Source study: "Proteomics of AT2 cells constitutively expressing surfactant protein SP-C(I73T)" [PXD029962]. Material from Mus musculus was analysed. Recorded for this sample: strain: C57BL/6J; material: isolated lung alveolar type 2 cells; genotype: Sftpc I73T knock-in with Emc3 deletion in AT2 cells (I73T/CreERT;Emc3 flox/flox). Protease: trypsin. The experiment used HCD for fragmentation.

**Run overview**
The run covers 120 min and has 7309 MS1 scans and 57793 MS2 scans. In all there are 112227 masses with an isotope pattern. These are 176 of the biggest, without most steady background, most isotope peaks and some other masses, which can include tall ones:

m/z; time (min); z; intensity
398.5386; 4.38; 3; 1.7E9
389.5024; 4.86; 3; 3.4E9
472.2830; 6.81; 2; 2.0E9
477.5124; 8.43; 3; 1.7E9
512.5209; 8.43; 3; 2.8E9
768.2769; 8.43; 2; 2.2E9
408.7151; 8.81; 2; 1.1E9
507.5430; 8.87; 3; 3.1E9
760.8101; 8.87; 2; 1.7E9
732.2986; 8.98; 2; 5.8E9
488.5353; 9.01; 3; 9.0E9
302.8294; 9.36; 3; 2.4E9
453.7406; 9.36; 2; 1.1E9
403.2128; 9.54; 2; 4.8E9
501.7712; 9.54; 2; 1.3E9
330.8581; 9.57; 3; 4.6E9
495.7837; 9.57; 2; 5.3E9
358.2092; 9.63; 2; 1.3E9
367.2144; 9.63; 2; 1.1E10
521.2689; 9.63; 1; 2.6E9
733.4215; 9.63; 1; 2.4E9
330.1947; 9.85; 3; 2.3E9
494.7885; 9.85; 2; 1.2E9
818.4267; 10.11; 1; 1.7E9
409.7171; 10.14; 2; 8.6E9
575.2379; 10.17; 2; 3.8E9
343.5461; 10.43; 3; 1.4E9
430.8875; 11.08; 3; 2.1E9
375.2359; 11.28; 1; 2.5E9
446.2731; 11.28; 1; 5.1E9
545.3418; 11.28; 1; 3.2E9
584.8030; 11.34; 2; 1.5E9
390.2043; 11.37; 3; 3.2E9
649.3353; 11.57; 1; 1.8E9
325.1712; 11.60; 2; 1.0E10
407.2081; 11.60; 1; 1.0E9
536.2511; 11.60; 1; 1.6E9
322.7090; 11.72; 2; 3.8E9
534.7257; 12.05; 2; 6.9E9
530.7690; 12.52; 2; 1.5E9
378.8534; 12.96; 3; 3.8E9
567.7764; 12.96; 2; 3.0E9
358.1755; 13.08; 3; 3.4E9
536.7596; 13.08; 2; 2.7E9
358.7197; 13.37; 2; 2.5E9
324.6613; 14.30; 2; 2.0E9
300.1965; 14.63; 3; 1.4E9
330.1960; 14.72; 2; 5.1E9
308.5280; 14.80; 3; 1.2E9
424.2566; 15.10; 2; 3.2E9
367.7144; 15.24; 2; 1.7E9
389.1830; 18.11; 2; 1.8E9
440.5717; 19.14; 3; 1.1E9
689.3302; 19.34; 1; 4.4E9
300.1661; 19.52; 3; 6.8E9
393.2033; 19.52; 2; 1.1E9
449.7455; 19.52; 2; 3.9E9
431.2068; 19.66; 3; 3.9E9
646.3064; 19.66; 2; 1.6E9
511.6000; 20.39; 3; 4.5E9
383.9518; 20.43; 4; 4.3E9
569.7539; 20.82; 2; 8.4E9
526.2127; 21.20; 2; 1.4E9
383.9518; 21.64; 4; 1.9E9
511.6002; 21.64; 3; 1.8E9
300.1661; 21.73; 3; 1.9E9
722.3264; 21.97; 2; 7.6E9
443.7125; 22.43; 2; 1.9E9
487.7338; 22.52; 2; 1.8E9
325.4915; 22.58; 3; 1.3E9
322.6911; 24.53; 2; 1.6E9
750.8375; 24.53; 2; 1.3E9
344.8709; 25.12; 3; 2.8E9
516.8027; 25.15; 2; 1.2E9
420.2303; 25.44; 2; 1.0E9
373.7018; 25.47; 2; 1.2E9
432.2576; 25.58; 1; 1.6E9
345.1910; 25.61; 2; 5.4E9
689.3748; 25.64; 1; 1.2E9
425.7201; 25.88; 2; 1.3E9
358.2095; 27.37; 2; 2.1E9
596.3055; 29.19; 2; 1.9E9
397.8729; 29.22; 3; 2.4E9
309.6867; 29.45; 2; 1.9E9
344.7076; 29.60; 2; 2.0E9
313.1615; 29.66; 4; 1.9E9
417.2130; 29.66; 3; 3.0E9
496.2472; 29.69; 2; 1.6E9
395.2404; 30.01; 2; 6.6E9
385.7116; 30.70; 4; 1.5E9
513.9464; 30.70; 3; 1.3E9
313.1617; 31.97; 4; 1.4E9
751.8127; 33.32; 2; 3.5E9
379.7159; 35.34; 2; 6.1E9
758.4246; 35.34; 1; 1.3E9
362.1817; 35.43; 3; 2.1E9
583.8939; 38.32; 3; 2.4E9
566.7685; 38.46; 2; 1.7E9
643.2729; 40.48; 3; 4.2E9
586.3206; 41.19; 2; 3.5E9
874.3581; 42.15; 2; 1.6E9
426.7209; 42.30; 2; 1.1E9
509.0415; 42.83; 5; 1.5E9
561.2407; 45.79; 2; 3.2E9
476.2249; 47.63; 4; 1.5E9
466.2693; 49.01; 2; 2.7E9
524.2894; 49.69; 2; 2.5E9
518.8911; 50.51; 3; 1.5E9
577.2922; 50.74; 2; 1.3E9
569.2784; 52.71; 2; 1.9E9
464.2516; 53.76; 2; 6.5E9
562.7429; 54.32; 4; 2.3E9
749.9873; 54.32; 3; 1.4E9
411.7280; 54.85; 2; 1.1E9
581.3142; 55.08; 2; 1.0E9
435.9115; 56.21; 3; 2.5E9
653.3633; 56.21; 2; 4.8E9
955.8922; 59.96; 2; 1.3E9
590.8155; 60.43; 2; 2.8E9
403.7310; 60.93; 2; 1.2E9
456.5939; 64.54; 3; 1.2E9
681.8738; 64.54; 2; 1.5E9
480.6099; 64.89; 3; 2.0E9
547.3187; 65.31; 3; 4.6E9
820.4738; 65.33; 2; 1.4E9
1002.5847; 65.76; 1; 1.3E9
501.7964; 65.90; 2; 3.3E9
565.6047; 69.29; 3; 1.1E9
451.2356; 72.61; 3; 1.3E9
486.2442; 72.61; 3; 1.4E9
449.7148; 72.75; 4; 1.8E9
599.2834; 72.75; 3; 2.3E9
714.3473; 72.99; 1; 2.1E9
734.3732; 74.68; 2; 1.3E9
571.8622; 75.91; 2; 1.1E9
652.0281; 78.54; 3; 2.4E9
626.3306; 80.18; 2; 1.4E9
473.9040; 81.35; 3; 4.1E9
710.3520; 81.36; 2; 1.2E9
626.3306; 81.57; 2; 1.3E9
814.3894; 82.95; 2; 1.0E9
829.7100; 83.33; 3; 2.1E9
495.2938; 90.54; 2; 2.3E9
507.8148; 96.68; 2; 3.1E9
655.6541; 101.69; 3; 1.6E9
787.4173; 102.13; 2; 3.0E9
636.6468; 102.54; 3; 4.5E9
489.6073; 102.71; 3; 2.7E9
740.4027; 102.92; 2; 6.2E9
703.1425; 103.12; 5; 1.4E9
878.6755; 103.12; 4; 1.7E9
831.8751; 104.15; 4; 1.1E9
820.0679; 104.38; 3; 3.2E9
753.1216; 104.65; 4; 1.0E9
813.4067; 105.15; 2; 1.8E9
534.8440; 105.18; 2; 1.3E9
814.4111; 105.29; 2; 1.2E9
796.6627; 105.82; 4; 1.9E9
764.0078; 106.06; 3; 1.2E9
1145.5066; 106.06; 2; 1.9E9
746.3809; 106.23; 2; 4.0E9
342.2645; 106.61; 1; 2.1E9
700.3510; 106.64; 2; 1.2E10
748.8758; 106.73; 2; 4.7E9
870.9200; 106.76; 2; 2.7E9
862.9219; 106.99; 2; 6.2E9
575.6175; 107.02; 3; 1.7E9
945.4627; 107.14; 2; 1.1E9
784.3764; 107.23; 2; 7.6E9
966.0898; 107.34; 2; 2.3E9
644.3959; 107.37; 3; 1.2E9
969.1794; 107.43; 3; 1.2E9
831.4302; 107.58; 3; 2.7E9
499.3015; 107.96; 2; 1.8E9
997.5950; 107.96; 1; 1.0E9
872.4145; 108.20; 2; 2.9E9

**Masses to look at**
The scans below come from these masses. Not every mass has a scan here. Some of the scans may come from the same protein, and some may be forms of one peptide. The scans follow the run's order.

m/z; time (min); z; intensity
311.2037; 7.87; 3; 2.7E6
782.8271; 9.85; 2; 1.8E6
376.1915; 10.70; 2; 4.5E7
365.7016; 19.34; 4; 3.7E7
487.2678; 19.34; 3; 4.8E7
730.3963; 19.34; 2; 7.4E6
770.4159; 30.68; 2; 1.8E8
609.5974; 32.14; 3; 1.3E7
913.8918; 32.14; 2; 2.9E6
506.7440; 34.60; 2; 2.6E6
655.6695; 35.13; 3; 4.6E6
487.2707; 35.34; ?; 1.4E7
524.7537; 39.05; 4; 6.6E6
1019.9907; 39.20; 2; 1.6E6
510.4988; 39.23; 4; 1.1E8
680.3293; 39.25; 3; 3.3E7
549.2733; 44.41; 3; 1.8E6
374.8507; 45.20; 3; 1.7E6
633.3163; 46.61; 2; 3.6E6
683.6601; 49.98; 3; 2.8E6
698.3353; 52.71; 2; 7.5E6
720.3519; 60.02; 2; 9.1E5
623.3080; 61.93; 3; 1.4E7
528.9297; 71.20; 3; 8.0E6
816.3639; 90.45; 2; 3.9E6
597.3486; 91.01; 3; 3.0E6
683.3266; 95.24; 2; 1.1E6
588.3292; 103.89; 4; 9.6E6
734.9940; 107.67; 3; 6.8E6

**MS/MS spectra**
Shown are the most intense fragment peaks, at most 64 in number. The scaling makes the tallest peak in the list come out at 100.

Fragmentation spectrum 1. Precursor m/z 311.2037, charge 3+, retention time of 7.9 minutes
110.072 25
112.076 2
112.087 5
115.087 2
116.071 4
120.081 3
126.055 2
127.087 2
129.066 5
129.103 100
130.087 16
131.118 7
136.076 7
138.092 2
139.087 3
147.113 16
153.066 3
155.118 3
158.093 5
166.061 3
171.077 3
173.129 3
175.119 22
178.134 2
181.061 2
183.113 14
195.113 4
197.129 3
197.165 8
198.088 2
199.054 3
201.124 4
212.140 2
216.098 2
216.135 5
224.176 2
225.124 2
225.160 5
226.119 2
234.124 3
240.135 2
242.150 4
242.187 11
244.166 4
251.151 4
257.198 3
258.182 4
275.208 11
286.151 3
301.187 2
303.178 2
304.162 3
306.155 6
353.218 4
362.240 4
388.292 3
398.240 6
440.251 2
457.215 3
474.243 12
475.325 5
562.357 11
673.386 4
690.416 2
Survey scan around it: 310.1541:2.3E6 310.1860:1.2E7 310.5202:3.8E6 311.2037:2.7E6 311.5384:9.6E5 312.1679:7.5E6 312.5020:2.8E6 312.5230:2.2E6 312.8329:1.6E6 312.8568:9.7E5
Annotated peaks: y1-18 (129.10) | y1-17 (130.09) | y1 (147.11) | b2-18 (224.18) | b2-17 (225.16) | b2 (242.19) | y2-18 (257.20) | y2-17 (258.18) | y2 (275.21) | b3-17 (353.22) | y3 (388.29) | b4-17 (440.25) | y4 (475.33) | y5 (562.36) | y6-17 (673.39) | y6 (690.42)
Candidates:
1) KLQSSLKK, firm, 99%

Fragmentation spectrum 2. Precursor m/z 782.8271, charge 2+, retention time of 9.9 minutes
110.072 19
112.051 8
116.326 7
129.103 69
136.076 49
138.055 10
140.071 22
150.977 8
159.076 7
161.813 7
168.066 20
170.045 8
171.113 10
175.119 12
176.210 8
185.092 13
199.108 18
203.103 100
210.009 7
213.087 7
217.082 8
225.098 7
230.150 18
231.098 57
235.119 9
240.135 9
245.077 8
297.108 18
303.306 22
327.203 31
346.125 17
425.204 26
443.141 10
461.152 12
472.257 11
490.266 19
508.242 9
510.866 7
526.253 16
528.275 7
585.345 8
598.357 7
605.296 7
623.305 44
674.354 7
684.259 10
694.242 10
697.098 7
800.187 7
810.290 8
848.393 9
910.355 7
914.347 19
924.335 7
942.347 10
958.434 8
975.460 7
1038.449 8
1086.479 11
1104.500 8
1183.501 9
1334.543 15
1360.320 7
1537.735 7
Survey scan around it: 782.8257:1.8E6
Annotated peaks: imm(H) (110.07) | imm(Y) (136.08) | int. PT-28 (171.11) | int. PT (199.11) | a2 (203.10) | b2-18 (213.09) | int. ED-28 (217.08) | int. SH (225.10) | int. TK (230.15) | b2 (231.10) | int. HP (235.12) | int. ED (245.08) | y2 (297.11) | int. PTK (327.20) | b3 (346.13) | y3 (425.20) | b4-18 (443.14) | b4 (461.15) | int. PTKY (490.27) | y4-18 (508.24) | y4 (526.25) | y5-18 (605.30) | y5 (623.31) | a8 (914.35) | b8-18 (924.34) | b8 (942.35) | y8-17 (958.43) | y8 (975.46) | y9-18 (1086.48) | y9 (1104.50) | y11 (1334.54)
Candidates:
1) TEDDEQSHPTKYD, firm, 99%

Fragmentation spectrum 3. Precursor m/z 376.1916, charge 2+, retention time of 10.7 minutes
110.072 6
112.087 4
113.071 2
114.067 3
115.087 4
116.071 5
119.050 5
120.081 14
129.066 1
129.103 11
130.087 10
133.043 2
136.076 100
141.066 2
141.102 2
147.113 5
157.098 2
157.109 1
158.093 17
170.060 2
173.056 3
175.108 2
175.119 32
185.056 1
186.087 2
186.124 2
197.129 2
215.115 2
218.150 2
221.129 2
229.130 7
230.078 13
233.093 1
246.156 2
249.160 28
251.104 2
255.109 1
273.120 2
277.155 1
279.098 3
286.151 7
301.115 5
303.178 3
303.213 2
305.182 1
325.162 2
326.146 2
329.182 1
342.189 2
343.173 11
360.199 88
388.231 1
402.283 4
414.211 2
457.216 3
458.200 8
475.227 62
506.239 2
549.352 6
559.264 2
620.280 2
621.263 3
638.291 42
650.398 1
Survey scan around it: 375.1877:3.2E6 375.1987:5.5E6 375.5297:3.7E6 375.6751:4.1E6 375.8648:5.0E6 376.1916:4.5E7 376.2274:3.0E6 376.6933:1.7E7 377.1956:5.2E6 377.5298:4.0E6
Annotated peaks: imm(R-17) (112.09) | int. GA (129.07) | imm(Y) (136.08) | y1-18 (157.11) | y1-17 (158.09) | int. DG (173.06) | y1 (175.12) | int. GGA (186.09) | y2-17 (229.13) | int. DGG (230.08) | y2 (246.16) | a2 (249.16) | int. YD-28 (251.10) | b2 (277.16) | int. YD (279.10) | y3-17 (286.15) | int. DGGA (301.12) | y3 (303.18) | y4-18 (342.19) | y4-17 (343.17) | y4 (360.20) | y5-18 (457.22) | y5-17 (458.20) | y5 (475.23) | y6-18 (620.28) | y6-17 (621.26) | y6 (638.29)
Candidates:
1) IYDGGAR, firm, 99%

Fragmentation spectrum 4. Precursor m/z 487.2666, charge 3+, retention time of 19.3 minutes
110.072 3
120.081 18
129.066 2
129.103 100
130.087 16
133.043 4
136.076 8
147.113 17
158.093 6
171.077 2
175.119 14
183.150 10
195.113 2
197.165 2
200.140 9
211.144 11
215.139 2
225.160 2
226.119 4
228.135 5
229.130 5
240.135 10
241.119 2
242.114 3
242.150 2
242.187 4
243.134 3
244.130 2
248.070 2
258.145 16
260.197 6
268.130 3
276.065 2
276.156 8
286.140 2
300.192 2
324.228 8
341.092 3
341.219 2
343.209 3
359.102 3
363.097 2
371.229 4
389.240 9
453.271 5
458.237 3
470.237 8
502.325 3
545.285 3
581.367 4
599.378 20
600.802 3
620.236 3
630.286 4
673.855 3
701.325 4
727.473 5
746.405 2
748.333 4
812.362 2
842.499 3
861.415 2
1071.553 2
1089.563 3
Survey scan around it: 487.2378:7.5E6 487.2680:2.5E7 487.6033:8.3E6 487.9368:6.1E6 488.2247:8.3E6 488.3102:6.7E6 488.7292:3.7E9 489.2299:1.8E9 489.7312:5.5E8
Annotated peaks: y1-18 (129.10) | y1-17 (130.09) | imm(C(cam)) (133.04) | y1 (147.11) | b2-17 (225.16) | b2 (242.19) | y2 (260.20) | b3 (371.23) | y3 (389.24) | y9(2+) (545.29) | b10(2+) (600.80) | y11(2+) (673.86) | b9 (1071.55) | y9 (1089.56)
Candidates:
1) LKQ(deam)AQVEIC(cam)ELK, good, 95%

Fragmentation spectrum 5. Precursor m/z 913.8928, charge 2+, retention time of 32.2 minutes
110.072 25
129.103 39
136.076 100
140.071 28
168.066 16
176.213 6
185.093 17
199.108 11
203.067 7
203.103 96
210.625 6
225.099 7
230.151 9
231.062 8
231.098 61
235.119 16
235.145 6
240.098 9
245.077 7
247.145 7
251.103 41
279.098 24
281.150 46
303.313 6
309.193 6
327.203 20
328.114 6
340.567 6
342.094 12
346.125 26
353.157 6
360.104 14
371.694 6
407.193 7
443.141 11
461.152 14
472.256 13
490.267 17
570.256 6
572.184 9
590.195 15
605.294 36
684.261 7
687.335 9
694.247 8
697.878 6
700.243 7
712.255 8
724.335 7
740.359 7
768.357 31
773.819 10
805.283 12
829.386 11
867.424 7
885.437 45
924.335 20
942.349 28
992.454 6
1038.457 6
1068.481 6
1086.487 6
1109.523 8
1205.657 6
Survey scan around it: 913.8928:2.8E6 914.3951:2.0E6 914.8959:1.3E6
Compared with scan 2, the neutral mass is about 262.13 Da heavier. Recurring here: that scan's b2, b3, b4 and b8. Shifted by that mass: that scan's y3 to 687.34 (y5 here), y5 to 885.44 (y7 here).
Annotated peaks: imm(H) (110.07) | imm(Y) (136.08) | int. PT (199.11) | int. DD-28 (203.07) | a2 (203.10) | int. SH (225.10) | int. TK (230.15) | int. DD (231.06) | b2 (231.10) | int. HP (235.12) | int. ED (245.08) | int. YD-28 (251.10) | int. YD (279.10) | y2 (281.15) | int. PTK-18 (309.19) | int. PTK (327.20) | b3-18 (328.11) | int. EDD-18 (342.09) | b3 (346.13) | int. QSH (353.16) | int. EDD (360.10) | int. KYD (407.19) | b4-18 (443.14) | b4 (461.15) | int. PTKY (490.27) | int. KYDY (570.26) | b5-18 (572.18) | b5 (590.20) | int. PTKYD (605.29) | y5 (687.34) | b6-18 (700.24) | int. PTKYDY (768.36) | b13(2+) (773.82) | b7 (805.28) | y7-18 (867.42) | y7 (885.44) | b8-18 (924.34) | b8 (942.35) | y9 (1109.52)
Candidates:
1) TEDDEQSHPTKYDYV, firm, 99%

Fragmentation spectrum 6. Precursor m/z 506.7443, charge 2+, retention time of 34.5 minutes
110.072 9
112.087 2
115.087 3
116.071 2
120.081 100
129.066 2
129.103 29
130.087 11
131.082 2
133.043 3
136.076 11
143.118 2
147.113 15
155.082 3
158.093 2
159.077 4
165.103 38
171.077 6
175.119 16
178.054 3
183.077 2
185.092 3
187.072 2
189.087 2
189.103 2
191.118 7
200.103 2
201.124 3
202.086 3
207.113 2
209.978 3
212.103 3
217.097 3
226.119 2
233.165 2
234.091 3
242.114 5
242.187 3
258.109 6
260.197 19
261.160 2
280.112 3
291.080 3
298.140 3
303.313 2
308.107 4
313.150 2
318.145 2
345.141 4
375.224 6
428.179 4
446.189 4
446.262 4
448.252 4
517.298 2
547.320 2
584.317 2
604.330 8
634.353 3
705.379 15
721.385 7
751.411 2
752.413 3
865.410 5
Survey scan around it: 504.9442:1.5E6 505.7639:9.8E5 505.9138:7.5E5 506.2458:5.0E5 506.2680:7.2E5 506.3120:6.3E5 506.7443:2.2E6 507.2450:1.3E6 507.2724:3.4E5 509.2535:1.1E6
Annotated peaks: imm(F) (120.08) | y1-18 (129.10) | y1-17 (130.09) | int. SA-28 (131.08) | imm(C(cam)) (133.04) | y1 (147.11) | int. SA (159.08) | int. TS-18 (171.08) | int. AD (187.07) | int. TS (189.09) | y2-18 (242.19) | int. AAD (258.11) | y2 (260.20) | a2 (280.11) | b2 (308.11) | int. SAAD (345.14) | y3 (375.22) | y4 (446.26) | y5 (517.30) | y6 (604.33) | y7 (705.38) | y8 (865.41)
Candidates:
1) FC(cam)TSAADLK, firm, 99%

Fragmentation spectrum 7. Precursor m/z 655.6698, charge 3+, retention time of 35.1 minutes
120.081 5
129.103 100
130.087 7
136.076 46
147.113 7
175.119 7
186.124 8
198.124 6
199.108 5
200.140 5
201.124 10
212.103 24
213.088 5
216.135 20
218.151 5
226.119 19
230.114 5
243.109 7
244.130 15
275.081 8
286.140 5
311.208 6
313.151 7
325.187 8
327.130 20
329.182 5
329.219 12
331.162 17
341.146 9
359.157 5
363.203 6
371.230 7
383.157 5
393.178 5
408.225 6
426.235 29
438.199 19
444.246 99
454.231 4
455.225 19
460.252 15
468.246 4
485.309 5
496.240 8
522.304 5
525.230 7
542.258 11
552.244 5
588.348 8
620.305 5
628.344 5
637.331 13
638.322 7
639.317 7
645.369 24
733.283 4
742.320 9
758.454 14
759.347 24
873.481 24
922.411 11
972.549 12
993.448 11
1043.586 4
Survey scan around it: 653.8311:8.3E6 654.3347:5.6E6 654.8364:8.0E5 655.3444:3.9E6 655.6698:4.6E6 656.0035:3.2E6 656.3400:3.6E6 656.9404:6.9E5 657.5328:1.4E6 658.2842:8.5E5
Annotated peaks: y1-18 (129.10) | y1-17 (130.09) | imm(Y) (136.08) | y1 (147.11) | y2-18 (200.14) | y2-17 (201.12) | y2 (218.15) | int. AVD (286.14) | y3-17 (329.18) | b3 (371.23) | y4 (460.25) | b4-17 (468.25) | y5 (588.35) | y6-17 (628.34) | y6 (645.37) | b6-17 (742.32) | y7 (758.45) | b6 (759.35) | y8 (873.48) | b7 (922.41) | y9 (972.55) | b8 (993.45) | y10 (1043.59)
Candidates:
1) KLENC(cam)NYAVDLGKNQAK, firm, 99%

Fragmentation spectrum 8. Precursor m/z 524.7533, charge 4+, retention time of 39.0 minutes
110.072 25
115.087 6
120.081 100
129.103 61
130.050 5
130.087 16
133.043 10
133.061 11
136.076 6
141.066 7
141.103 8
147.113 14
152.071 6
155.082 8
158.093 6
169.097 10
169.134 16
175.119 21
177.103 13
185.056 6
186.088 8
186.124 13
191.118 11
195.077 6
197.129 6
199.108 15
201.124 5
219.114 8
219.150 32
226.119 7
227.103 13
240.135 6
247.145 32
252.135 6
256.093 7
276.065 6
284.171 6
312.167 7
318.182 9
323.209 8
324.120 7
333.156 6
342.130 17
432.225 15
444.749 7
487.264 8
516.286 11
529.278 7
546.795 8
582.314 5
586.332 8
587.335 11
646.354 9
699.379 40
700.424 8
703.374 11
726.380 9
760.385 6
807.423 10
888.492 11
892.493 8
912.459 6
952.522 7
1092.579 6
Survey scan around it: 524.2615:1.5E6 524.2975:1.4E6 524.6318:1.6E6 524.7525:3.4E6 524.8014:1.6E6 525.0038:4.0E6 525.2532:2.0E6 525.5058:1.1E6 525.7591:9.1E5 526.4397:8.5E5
Annotated peaks: imm(F) (120.08) | y1-18 (129.10) | y1-17 (130.09) | imm(C(cam)) (133.04) | y1 (147.11) | a2 (219.15) | b2 (247.15) | b3 (318.18) | int. PED-18 (324.12) | int. FAN (333.16) | int. PED (342.13) | b4 (432.23) | y8(2+) (444.75) | b5 (529.28) | y10(2+) (546.80) | y11(2+) (582.31) | y5 (646.35) | y6 (703.37) | y8 (888.49) | y10 (1092.58)
Candidates:
1) VFANPEDC(cam)AGFGKGENAK(cam)K, tentative, 55%
2) VFANPEDC(cam)AGFGKGE(cam)NAKK, speculative, 10%
3) VFANPEDC(cam)AGFGK(cam)GENAKK, speculative, 5%
The doubt is over which residue is modified.

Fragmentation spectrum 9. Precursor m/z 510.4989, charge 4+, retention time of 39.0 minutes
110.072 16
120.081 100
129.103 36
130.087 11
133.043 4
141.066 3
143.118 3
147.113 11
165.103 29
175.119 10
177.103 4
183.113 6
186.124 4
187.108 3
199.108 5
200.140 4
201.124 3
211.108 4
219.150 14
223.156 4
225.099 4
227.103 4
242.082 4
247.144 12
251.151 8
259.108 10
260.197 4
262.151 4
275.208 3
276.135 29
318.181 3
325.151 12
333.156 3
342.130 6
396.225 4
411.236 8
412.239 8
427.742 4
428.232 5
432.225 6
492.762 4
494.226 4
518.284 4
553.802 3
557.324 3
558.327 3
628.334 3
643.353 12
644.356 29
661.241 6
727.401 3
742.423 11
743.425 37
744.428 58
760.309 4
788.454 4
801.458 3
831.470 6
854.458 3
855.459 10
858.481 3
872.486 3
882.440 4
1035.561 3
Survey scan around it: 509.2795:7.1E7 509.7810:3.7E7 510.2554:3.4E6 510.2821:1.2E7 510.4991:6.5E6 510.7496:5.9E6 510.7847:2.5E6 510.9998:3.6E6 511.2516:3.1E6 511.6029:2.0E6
Annotated peaks: imm(F) (120.08) | y1-18 (129.10) | y1-17 (130.09) | imm(C(cam)) (133.04) | y1 (147.11) | a2 (219.15) | b2 (247.14) | y2 (275.21) | int. AGF (276.14) | b3 (318.18) | int. FAN (333.16) | int. PED (342.13) | b4 (432.23) | y10(2+) (518.28) | y11(2+) (553.80) | y8 (831.47) | y10 (1035.56)
Candidates:
1) VFANPEDC(cam)AGFGKGENAKK, good, 90%

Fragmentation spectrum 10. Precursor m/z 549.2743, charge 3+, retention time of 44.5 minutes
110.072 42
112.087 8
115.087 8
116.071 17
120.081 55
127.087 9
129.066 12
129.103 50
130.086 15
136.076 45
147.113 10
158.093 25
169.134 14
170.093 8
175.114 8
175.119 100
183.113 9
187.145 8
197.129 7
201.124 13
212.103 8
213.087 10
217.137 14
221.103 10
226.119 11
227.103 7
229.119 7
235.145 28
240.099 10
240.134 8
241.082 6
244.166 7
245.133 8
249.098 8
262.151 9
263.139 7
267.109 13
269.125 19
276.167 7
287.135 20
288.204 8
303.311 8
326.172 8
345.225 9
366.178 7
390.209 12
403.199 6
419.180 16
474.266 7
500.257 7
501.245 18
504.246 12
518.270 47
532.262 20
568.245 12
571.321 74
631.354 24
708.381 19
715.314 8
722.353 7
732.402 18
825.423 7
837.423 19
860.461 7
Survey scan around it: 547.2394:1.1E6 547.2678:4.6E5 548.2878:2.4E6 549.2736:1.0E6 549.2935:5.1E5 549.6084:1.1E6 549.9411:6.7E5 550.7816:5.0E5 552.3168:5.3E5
Annotated peaks: imm(R-17) (112.09) | imm(F) (120.08) | imm(Y) (136.08) | y1-17 (158.09) | y1 (175.12) | y2 (262.15) | y3 (390.21) | b3-18 (403.20) | y4-18 (500.26) | y4-17 (501.25) | b4-64 (504.25) | y4 (518.27) | b4 (568.25) | y5 (631.35) | b5 (715.31) | b6-64 (722.35) | y6 (732.40) | y7 (860.46)
Candidates:
1) KYEM(ox)FAQTLQQSR, firm, 99%

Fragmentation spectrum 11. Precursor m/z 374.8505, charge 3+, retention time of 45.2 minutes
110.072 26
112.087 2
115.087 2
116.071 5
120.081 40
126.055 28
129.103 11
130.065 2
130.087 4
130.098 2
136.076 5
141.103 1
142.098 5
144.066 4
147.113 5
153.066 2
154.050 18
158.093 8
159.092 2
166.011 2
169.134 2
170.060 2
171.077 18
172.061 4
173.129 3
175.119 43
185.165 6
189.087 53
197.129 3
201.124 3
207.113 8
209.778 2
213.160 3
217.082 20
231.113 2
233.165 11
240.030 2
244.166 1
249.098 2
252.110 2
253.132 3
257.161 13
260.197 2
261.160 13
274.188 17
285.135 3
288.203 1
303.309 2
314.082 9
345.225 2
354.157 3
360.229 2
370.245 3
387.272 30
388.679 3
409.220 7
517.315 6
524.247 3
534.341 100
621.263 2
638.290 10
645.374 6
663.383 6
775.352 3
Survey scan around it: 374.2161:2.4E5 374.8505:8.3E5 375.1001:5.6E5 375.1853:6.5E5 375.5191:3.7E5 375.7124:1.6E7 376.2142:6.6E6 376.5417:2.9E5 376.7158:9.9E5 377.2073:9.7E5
Annotated peaks: imm(H) (110.07) | imm(R-17) (112.09) | imm(F) (120.08) | y1-17 (158.09) | a2 (173.13) | y1 (175.12) | b2 (201.12) | y3 (409.22) | y4 (524.25) | y5-17 (621.26) | y5 (638.29) | y6 (775.35)
Candidates:
1) LSFHNDSFR, firm, 99%

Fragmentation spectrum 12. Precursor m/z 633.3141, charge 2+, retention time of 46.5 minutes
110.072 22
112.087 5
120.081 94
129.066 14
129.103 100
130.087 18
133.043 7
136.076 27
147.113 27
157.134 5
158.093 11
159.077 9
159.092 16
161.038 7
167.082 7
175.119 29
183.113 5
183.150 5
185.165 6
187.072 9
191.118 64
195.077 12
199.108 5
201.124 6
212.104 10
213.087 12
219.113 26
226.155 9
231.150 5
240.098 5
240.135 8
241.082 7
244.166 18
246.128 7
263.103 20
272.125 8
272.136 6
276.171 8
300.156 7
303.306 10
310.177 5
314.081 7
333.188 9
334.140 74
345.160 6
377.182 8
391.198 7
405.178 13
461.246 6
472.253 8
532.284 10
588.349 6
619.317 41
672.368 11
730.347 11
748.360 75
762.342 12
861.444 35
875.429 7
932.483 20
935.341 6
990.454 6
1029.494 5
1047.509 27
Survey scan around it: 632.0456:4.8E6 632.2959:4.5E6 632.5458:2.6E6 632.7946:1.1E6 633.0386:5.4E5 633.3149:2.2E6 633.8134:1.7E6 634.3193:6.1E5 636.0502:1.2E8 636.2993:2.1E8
Annotated peaks: imm(R-17) (112.09) | imm(F) (120.08) | y1-17 (158.09) | int. SA (159.08) | y1 (175.12) | int. DA (187.07) | a2 (191.12) | b2 (219.11) | int. FD (263.10) | int. DAI (300.16) | y3 (333.19) | b3 (334.14) | a4 (377.18) | b4 (405.18) | y4 (461.25) | y5 (532.28) | y6 (619.32) | y7-18 (730.35) | y7 (748.36) | y8 (861.44) | y9 (932.48) | y10-18 (1029.49) | y10 (1047.51)
Candidates:
1) AFDAIESAQSAR, firm, 99%

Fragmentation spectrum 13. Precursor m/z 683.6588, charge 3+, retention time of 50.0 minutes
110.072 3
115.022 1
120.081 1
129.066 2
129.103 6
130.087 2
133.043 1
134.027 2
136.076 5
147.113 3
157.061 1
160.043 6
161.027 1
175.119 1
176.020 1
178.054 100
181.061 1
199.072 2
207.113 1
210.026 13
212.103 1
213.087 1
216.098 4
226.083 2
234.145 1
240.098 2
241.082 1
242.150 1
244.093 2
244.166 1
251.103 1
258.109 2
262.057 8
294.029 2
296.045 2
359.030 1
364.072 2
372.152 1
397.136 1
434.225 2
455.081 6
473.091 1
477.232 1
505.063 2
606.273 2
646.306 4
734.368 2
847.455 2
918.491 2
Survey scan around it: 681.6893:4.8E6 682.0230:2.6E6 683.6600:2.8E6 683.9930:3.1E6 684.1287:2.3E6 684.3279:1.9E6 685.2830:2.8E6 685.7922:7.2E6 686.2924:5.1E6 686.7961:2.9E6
Annotated peaks: y1-18 (129.10) | y1-17 (130.09) | imm(C(cam)) (133.04) | y1 (147.11) | a2 (216.10) | b2-18 (226.08) | y2 (234.15) | b2 (244.09) | b3 (372.15) | y4 (477.23) | y5 (606.27) | y6 (734.37) | y7 (847.46) | y8 (918.49)
Candidates:
1) NEQELQSAC(cam)AALKEENSK, good, 90%

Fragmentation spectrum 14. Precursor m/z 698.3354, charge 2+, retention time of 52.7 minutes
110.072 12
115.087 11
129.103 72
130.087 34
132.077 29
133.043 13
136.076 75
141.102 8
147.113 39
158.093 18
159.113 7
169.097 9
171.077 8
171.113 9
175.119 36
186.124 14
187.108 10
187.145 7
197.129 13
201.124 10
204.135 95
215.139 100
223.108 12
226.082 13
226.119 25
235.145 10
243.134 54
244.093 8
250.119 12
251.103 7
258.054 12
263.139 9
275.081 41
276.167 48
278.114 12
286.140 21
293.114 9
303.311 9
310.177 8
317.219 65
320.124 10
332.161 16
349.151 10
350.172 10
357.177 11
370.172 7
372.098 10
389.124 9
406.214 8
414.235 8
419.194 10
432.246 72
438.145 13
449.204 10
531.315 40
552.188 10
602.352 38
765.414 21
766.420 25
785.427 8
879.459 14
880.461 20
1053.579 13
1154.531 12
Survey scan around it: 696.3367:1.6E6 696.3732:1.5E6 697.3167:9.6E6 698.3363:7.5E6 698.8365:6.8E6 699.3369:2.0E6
Annotated peaks: y1-18 (129.10) | y1-17 (130.09) | imm(C(cam)) (133.04) | imm(Y) (136.08) | y1 (147.11) | int. AV (171.11) | y2-18 (186.12) | y2-17 (187.11) | y2 (204.14) | a2 (215.14) | int. EN-18 (226.08) | b2 (243.13) | int. EN (244.09) | int. NY-28 (250.12) | int. NC(cam) (275.08) | int. NY (278.11) | int. AVD (286.14) | y3 (317.22) | int. NYA (349.15) | b3 (357.18) | int. NC(cam)N (389.12) | y4-18 (414.24) | y4 (432.25) | int. C(cam)NY (438.15) | int. YAVD (449.20) | y5 (531.32) | int. NC(cam)NY (552.19) | y6 (602.35) | y7 (765.41) | y8 (879.46)
Candidates:
1) LENC(cam)NYAVDLGK, firm, 99%

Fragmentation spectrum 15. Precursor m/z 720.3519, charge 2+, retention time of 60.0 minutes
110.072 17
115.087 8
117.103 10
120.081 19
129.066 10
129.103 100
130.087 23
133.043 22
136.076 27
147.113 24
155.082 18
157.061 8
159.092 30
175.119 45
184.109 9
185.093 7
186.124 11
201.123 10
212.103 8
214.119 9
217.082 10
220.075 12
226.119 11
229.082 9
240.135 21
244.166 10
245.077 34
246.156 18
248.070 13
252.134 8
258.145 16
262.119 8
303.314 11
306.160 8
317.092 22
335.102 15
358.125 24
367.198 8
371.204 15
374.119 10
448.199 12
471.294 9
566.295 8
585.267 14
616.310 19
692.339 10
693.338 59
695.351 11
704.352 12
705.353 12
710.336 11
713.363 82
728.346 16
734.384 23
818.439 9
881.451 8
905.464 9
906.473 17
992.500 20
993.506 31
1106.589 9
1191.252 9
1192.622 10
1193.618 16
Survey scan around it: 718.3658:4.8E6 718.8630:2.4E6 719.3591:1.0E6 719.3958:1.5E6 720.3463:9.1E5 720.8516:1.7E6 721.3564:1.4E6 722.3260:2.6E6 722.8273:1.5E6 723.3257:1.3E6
Annotated peaks: a1 (133.04) | y1 (175.12) | a2 (220.08) | b2 (248.07) | b3-18 (317.09) | b3 (335.10) | y6 (705.35) | y7 (818.44) | y8 (905.46) | y9 (992.50) | y11 (1192.62)
Candidates:
1) C(cam)SSLSSLSQEVSR, good, 90%

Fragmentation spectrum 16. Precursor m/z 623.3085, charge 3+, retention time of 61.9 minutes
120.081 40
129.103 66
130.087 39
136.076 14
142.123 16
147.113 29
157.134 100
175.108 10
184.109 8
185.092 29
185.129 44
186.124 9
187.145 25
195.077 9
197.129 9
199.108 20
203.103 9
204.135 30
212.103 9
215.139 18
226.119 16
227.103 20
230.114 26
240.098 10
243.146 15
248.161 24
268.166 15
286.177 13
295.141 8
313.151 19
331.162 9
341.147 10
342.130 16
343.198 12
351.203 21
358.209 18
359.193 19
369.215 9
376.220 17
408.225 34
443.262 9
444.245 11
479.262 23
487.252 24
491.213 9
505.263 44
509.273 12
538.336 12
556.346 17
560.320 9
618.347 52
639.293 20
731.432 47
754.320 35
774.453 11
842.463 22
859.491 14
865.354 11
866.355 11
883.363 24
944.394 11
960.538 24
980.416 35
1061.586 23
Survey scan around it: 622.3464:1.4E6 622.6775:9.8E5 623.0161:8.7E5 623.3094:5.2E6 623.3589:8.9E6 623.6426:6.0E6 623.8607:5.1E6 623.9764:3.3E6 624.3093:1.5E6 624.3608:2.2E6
Annotated peaks: imm(F) (120.08) | y1-18 (129.10) | y1-17 (130.09) | y1 (147.11) | y2-18 (186.12) | a2 (187.15) | b2-18 (197.13) | y2 (204.14) | b2 (215.14) | int. NPE (341.15) | int. PED (342.13) | y3 (351.20) | y4 (408.23) | int. TNKV (443.26) | y5 (479.26) | b5-18 (538.34) | b5 (556.35) | y6 (639.29) | y7 (754.32) | b7 (774.45) | y8-18 (865.35) | y8-18 iso1 (866.36) | y8 (883.36) | y9 (980.42)
Candidates:
1) ITNKVFANPEDC(cam)AGFGK, firm, 99%

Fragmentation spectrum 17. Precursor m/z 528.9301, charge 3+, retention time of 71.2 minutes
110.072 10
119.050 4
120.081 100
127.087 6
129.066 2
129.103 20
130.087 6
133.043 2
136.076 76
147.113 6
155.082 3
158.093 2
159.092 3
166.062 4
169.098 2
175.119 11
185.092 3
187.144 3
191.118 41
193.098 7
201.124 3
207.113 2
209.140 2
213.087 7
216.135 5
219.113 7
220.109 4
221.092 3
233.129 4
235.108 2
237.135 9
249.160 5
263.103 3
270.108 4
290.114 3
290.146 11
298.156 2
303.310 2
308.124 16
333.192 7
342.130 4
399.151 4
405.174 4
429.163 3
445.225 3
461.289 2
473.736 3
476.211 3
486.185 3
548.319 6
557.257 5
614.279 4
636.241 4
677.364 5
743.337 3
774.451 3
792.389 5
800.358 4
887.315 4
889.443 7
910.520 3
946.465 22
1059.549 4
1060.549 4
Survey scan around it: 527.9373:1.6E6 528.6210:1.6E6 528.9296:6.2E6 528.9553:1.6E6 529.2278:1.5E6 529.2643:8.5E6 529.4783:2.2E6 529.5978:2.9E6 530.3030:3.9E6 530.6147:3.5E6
Annotated peaks: imm(F) (120.08) | int. GP-28 (127.09) | y1-18 (129.10) | y1-17 (130.09) | imm(Y) (136.08) | y1 (147.11) | int. GP (155.08) | imm(W) (159.09) | int. PD-28 (185.09) | a2 (191.12) | int. GY-28 (193.10) | int. FS-28 (207.11) | int. PD (213.09) | int. SK (216.14) | b2 (219.11) | int. GY (221.09) | int. FS (235.11) | int. GPD (270.11) | int. SGY-18 (290.11) | int. SGY (308.12) | y2 (333.19) | int. PDE (342.13) | int. GPDE (399.15) | int. PDES (429.16) | y7(2+) (445.23) | y3 (461.29) | y8(2+) (473.74) | y4 (548.32) | int. PDESK (557.26) | y5 (677.36) | int. PDESKW (743.34) | y6 (792.39) | y7 (889.44) | y8 (946.47) | y9 (1059.55) | y9 iso1 (1060.55)
Candidates:
1) AFSGYLGPDESKWK, firm, 99%

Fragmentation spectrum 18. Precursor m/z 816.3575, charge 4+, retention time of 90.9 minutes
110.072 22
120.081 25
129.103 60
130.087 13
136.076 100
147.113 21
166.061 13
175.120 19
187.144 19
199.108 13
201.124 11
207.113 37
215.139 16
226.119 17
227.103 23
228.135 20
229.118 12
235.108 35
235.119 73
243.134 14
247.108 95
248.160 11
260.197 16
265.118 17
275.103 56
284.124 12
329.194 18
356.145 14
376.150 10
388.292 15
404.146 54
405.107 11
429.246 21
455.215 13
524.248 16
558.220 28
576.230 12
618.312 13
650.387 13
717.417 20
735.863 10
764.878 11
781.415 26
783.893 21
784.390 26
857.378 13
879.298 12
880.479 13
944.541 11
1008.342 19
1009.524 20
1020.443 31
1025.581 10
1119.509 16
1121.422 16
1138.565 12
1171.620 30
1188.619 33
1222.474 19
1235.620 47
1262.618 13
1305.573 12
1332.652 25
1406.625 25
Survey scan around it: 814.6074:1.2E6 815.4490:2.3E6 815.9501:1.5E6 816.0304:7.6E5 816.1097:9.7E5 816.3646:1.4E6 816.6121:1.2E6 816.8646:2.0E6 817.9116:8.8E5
Annotated peaks: no assignments
Candidates: no confident match

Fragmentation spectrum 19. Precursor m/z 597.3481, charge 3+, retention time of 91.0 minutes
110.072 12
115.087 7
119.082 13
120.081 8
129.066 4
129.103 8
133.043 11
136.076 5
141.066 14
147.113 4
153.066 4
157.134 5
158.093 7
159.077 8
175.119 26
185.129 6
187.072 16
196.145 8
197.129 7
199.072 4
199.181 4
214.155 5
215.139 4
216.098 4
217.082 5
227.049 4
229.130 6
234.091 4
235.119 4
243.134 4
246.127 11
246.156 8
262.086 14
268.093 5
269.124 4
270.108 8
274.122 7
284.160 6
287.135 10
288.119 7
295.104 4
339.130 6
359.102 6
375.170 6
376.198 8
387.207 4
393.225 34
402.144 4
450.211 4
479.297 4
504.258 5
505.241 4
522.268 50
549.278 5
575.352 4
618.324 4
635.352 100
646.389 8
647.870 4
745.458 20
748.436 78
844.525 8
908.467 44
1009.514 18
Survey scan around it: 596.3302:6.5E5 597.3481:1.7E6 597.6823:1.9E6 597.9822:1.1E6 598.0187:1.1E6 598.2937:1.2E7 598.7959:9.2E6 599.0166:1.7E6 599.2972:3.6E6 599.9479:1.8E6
Annotated peaks: imm(H) (110.07) | y1-17 (158.09) | y1 (175.12) | a2 (214.16) | b5-18 (479.30) | y5 (575.35) | y6 (646.39) | y7 (745.46) | y8 (844.53)
Candidates:
1) QLALAPGGTHVVALVSTR, good, 90%

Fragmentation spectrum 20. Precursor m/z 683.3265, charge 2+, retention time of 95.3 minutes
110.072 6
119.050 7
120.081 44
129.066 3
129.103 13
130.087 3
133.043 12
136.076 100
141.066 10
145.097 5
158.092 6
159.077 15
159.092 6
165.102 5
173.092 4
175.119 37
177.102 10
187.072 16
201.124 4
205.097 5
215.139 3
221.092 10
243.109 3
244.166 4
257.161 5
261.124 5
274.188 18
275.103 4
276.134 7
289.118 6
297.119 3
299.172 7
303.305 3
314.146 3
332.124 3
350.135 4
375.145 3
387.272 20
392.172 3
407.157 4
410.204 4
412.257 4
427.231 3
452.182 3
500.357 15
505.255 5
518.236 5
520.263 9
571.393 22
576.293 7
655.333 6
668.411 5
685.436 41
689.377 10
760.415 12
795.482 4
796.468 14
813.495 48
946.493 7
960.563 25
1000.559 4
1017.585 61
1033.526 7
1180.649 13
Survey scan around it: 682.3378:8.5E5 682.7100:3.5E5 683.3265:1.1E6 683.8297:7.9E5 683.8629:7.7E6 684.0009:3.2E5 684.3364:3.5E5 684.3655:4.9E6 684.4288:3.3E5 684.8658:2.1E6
Annotated peaks: imm(C(cam)) (133.04) | a2 (145.10) | y1-17 (158.09) | imm(W) (159.09) | b2 (173.09) | y1 (175.12) | y3-17 (375.15) | y3 (392.17) | y4 (505.26) | y5 (576.29) | y6 (689.38) | y7 (760.42) | y8 (946.49) | y9 (1033.53)
Candidates:
1) TAC(cam)SWALALC(cam)GR, good, 90%

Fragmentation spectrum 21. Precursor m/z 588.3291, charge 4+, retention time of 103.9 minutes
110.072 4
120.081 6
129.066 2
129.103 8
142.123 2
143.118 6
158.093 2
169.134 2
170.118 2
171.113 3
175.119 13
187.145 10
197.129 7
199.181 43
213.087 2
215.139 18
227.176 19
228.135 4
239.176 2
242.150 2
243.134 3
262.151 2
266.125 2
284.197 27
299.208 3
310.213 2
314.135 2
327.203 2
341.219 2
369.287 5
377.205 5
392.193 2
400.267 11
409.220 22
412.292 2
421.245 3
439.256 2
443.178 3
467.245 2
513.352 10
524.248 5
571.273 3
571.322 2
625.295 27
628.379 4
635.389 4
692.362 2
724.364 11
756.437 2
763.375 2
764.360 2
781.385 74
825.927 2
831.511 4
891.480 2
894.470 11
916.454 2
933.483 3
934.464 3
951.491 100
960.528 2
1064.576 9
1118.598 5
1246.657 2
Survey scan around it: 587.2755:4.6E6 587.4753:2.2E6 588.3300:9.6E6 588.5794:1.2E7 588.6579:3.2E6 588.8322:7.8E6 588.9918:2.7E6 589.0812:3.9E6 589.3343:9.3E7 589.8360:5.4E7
Annotated peaks: imm(H) (110.07) | imm(F) (120.08) | y1-17 (158.09) | y1 (175.12) | a2 (215.14) | b2 (243.13) | y3 (400.27) | b4-18 (439.26) | y4 (513.35) | y5 (628.38) | y12(2+) (692.36) | y6 (756.44) | y15-17(2+) (825.93) | y8 (960.53) | y10 (1118.60) | y11 (1246.66)
Candidates:
1) EILTLLQGVHQGTGFQDIPKR, firm, 99%

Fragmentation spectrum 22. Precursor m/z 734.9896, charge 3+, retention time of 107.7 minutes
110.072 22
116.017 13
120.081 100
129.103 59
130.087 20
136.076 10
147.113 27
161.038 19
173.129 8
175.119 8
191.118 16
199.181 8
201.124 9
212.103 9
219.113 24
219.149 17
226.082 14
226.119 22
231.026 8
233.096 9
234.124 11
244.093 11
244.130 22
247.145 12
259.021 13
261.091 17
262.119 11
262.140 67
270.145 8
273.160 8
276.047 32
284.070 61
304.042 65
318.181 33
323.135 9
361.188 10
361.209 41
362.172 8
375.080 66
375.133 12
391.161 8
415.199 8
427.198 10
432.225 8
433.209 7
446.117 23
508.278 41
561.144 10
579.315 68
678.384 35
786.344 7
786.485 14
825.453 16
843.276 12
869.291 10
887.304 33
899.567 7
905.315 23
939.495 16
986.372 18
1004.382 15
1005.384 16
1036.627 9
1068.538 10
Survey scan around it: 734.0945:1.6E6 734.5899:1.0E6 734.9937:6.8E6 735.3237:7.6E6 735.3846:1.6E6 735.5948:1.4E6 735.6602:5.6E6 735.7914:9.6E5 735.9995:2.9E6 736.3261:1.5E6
Annotated peaks: y1-18 (129.10) | y1-17 (130.09) | imm(Y) (136.08) | y1 (147.11) | b2-17 (226.12) | y2-18 (244.13) | y2 (262.14) | b9-18 (986.37) | b9 (1004.38) | b9 iso1 (1005.38) | y9 (1068.54)
Candidates:
1) KNDQDNN(deam)SSMIDISYSQDK, speculative, 20%
2) KNDQDN(deam)NSSMIDISYSQDK, speculative, 20%
3) KNDQ(deam)DNNSSMIDISYSQDK, speculative, 10%
4) KN(deam)DQDNNSSMIDISYSQDK, speculative, 10%
The doubt is over which residue is modified.

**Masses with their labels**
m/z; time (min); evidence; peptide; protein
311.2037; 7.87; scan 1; KLQSSLKK; Btf3l4
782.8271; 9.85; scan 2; TEDDEQSHPTKYD; Cldn18
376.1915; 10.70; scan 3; IYDGGAR; Cldn18
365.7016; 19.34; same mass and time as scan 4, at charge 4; LKQ(deam)AQVEIC(cam)ELK; Golgb1
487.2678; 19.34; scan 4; LKQ(deam)AQVEIC(cam)ELK; Golgb1
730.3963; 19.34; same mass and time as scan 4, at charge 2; LKQ(deam)AQVEIC(cam)ELK; Golgb1
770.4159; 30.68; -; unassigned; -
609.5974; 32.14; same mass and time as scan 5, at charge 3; TEDDEQSHPTKYDYV; Cldn18
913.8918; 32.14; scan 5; TEDDEQSHPTKYDYV; Cldn18
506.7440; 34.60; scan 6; FC(cam)TSAADLK; Nup37
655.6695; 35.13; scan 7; KLENC(cam)NYAVDLGKNQAK; Lcp1
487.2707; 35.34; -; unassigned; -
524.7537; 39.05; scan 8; VFANPEDC(cam)AGFGKGENAK(cam)K (uncertain); Mgst1, if the peptide is right
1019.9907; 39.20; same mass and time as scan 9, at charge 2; VFANPEDC(cam)AGFGKGENAKK; Mgst1
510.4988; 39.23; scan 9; VFANPEDC(cam)AGFGKGENAKK; Mgst1
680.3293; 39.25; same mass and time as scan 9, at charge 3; VFANPEDC(cam)AGFGKGENAKK; Mgst1
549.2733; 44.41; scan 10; KYEM(ox)FAQTLQQSR; Vcp
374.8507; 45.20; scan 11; LSFHNDSFR; Vps13c
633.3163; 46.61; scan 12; AFDAIESAQSAR; Vps13c
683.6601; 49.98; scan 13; NEQELQSAC(cam)AALKEENSK; Golgb1
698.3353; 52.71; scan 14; LENC(cam)NYAVDLGK; Lcp1
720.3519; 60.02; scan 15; C(cam)SSLSSLSQEVSR; Sec16a
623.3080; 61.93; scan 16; ITNKVFANPEDC(cam)AGFGK; Mgst1
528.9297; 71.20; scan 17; AFSGYLGPDESKWK; Esd
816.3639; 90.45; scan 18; unassigned; -
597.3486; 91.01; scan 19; QLALAPGGTHVVALVSTR; Wdr81
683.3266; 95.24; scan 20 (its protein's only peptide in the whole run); TAC(cam)SWALALC(cam)GR; Aaas (rests on one peptide)
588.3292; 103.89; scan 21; EILTLLQGVHQGTGFQDIPKR; Tsn
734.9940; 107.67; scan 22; KNDQDNN(deam)SSMIDISYSQDK (only a guess); Vps13c, if the peptide is right

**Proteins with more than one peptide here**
- Scans 2, 3 and 5: 3 peptides of Claudin-18 (Cldn18, P56857). These scans cover residues 243-264 of its 264 residues.
- Scans 4 and 13: 2 peptides of Golgb1 protein (Golgb1, B2RWW2). These scans cover residues 395-412 and 1443-1454 of its 3238 residues.
- Scans 7 and 14: 2 peptides of Plastin-2 (Lcp1, Q61233). These scans cover residues 456-472 of its 627 residues.
- Scans 9 and 16: 2 peptides of Microsomal glutathione S-transferase 1 (Mgst1, Q91VS7). These scans cover residues 39-61 of its 155 residues. Scan 8 may belong here too.
- Scans 11 and 12: 2 peptides of Intermembrane lipid transfer protein VPS13C (Vps13c, Q8BX70). These scans cover residues 1955-1963 and 3717-3728 of its 3748 residues. Scan 22 may belong here too.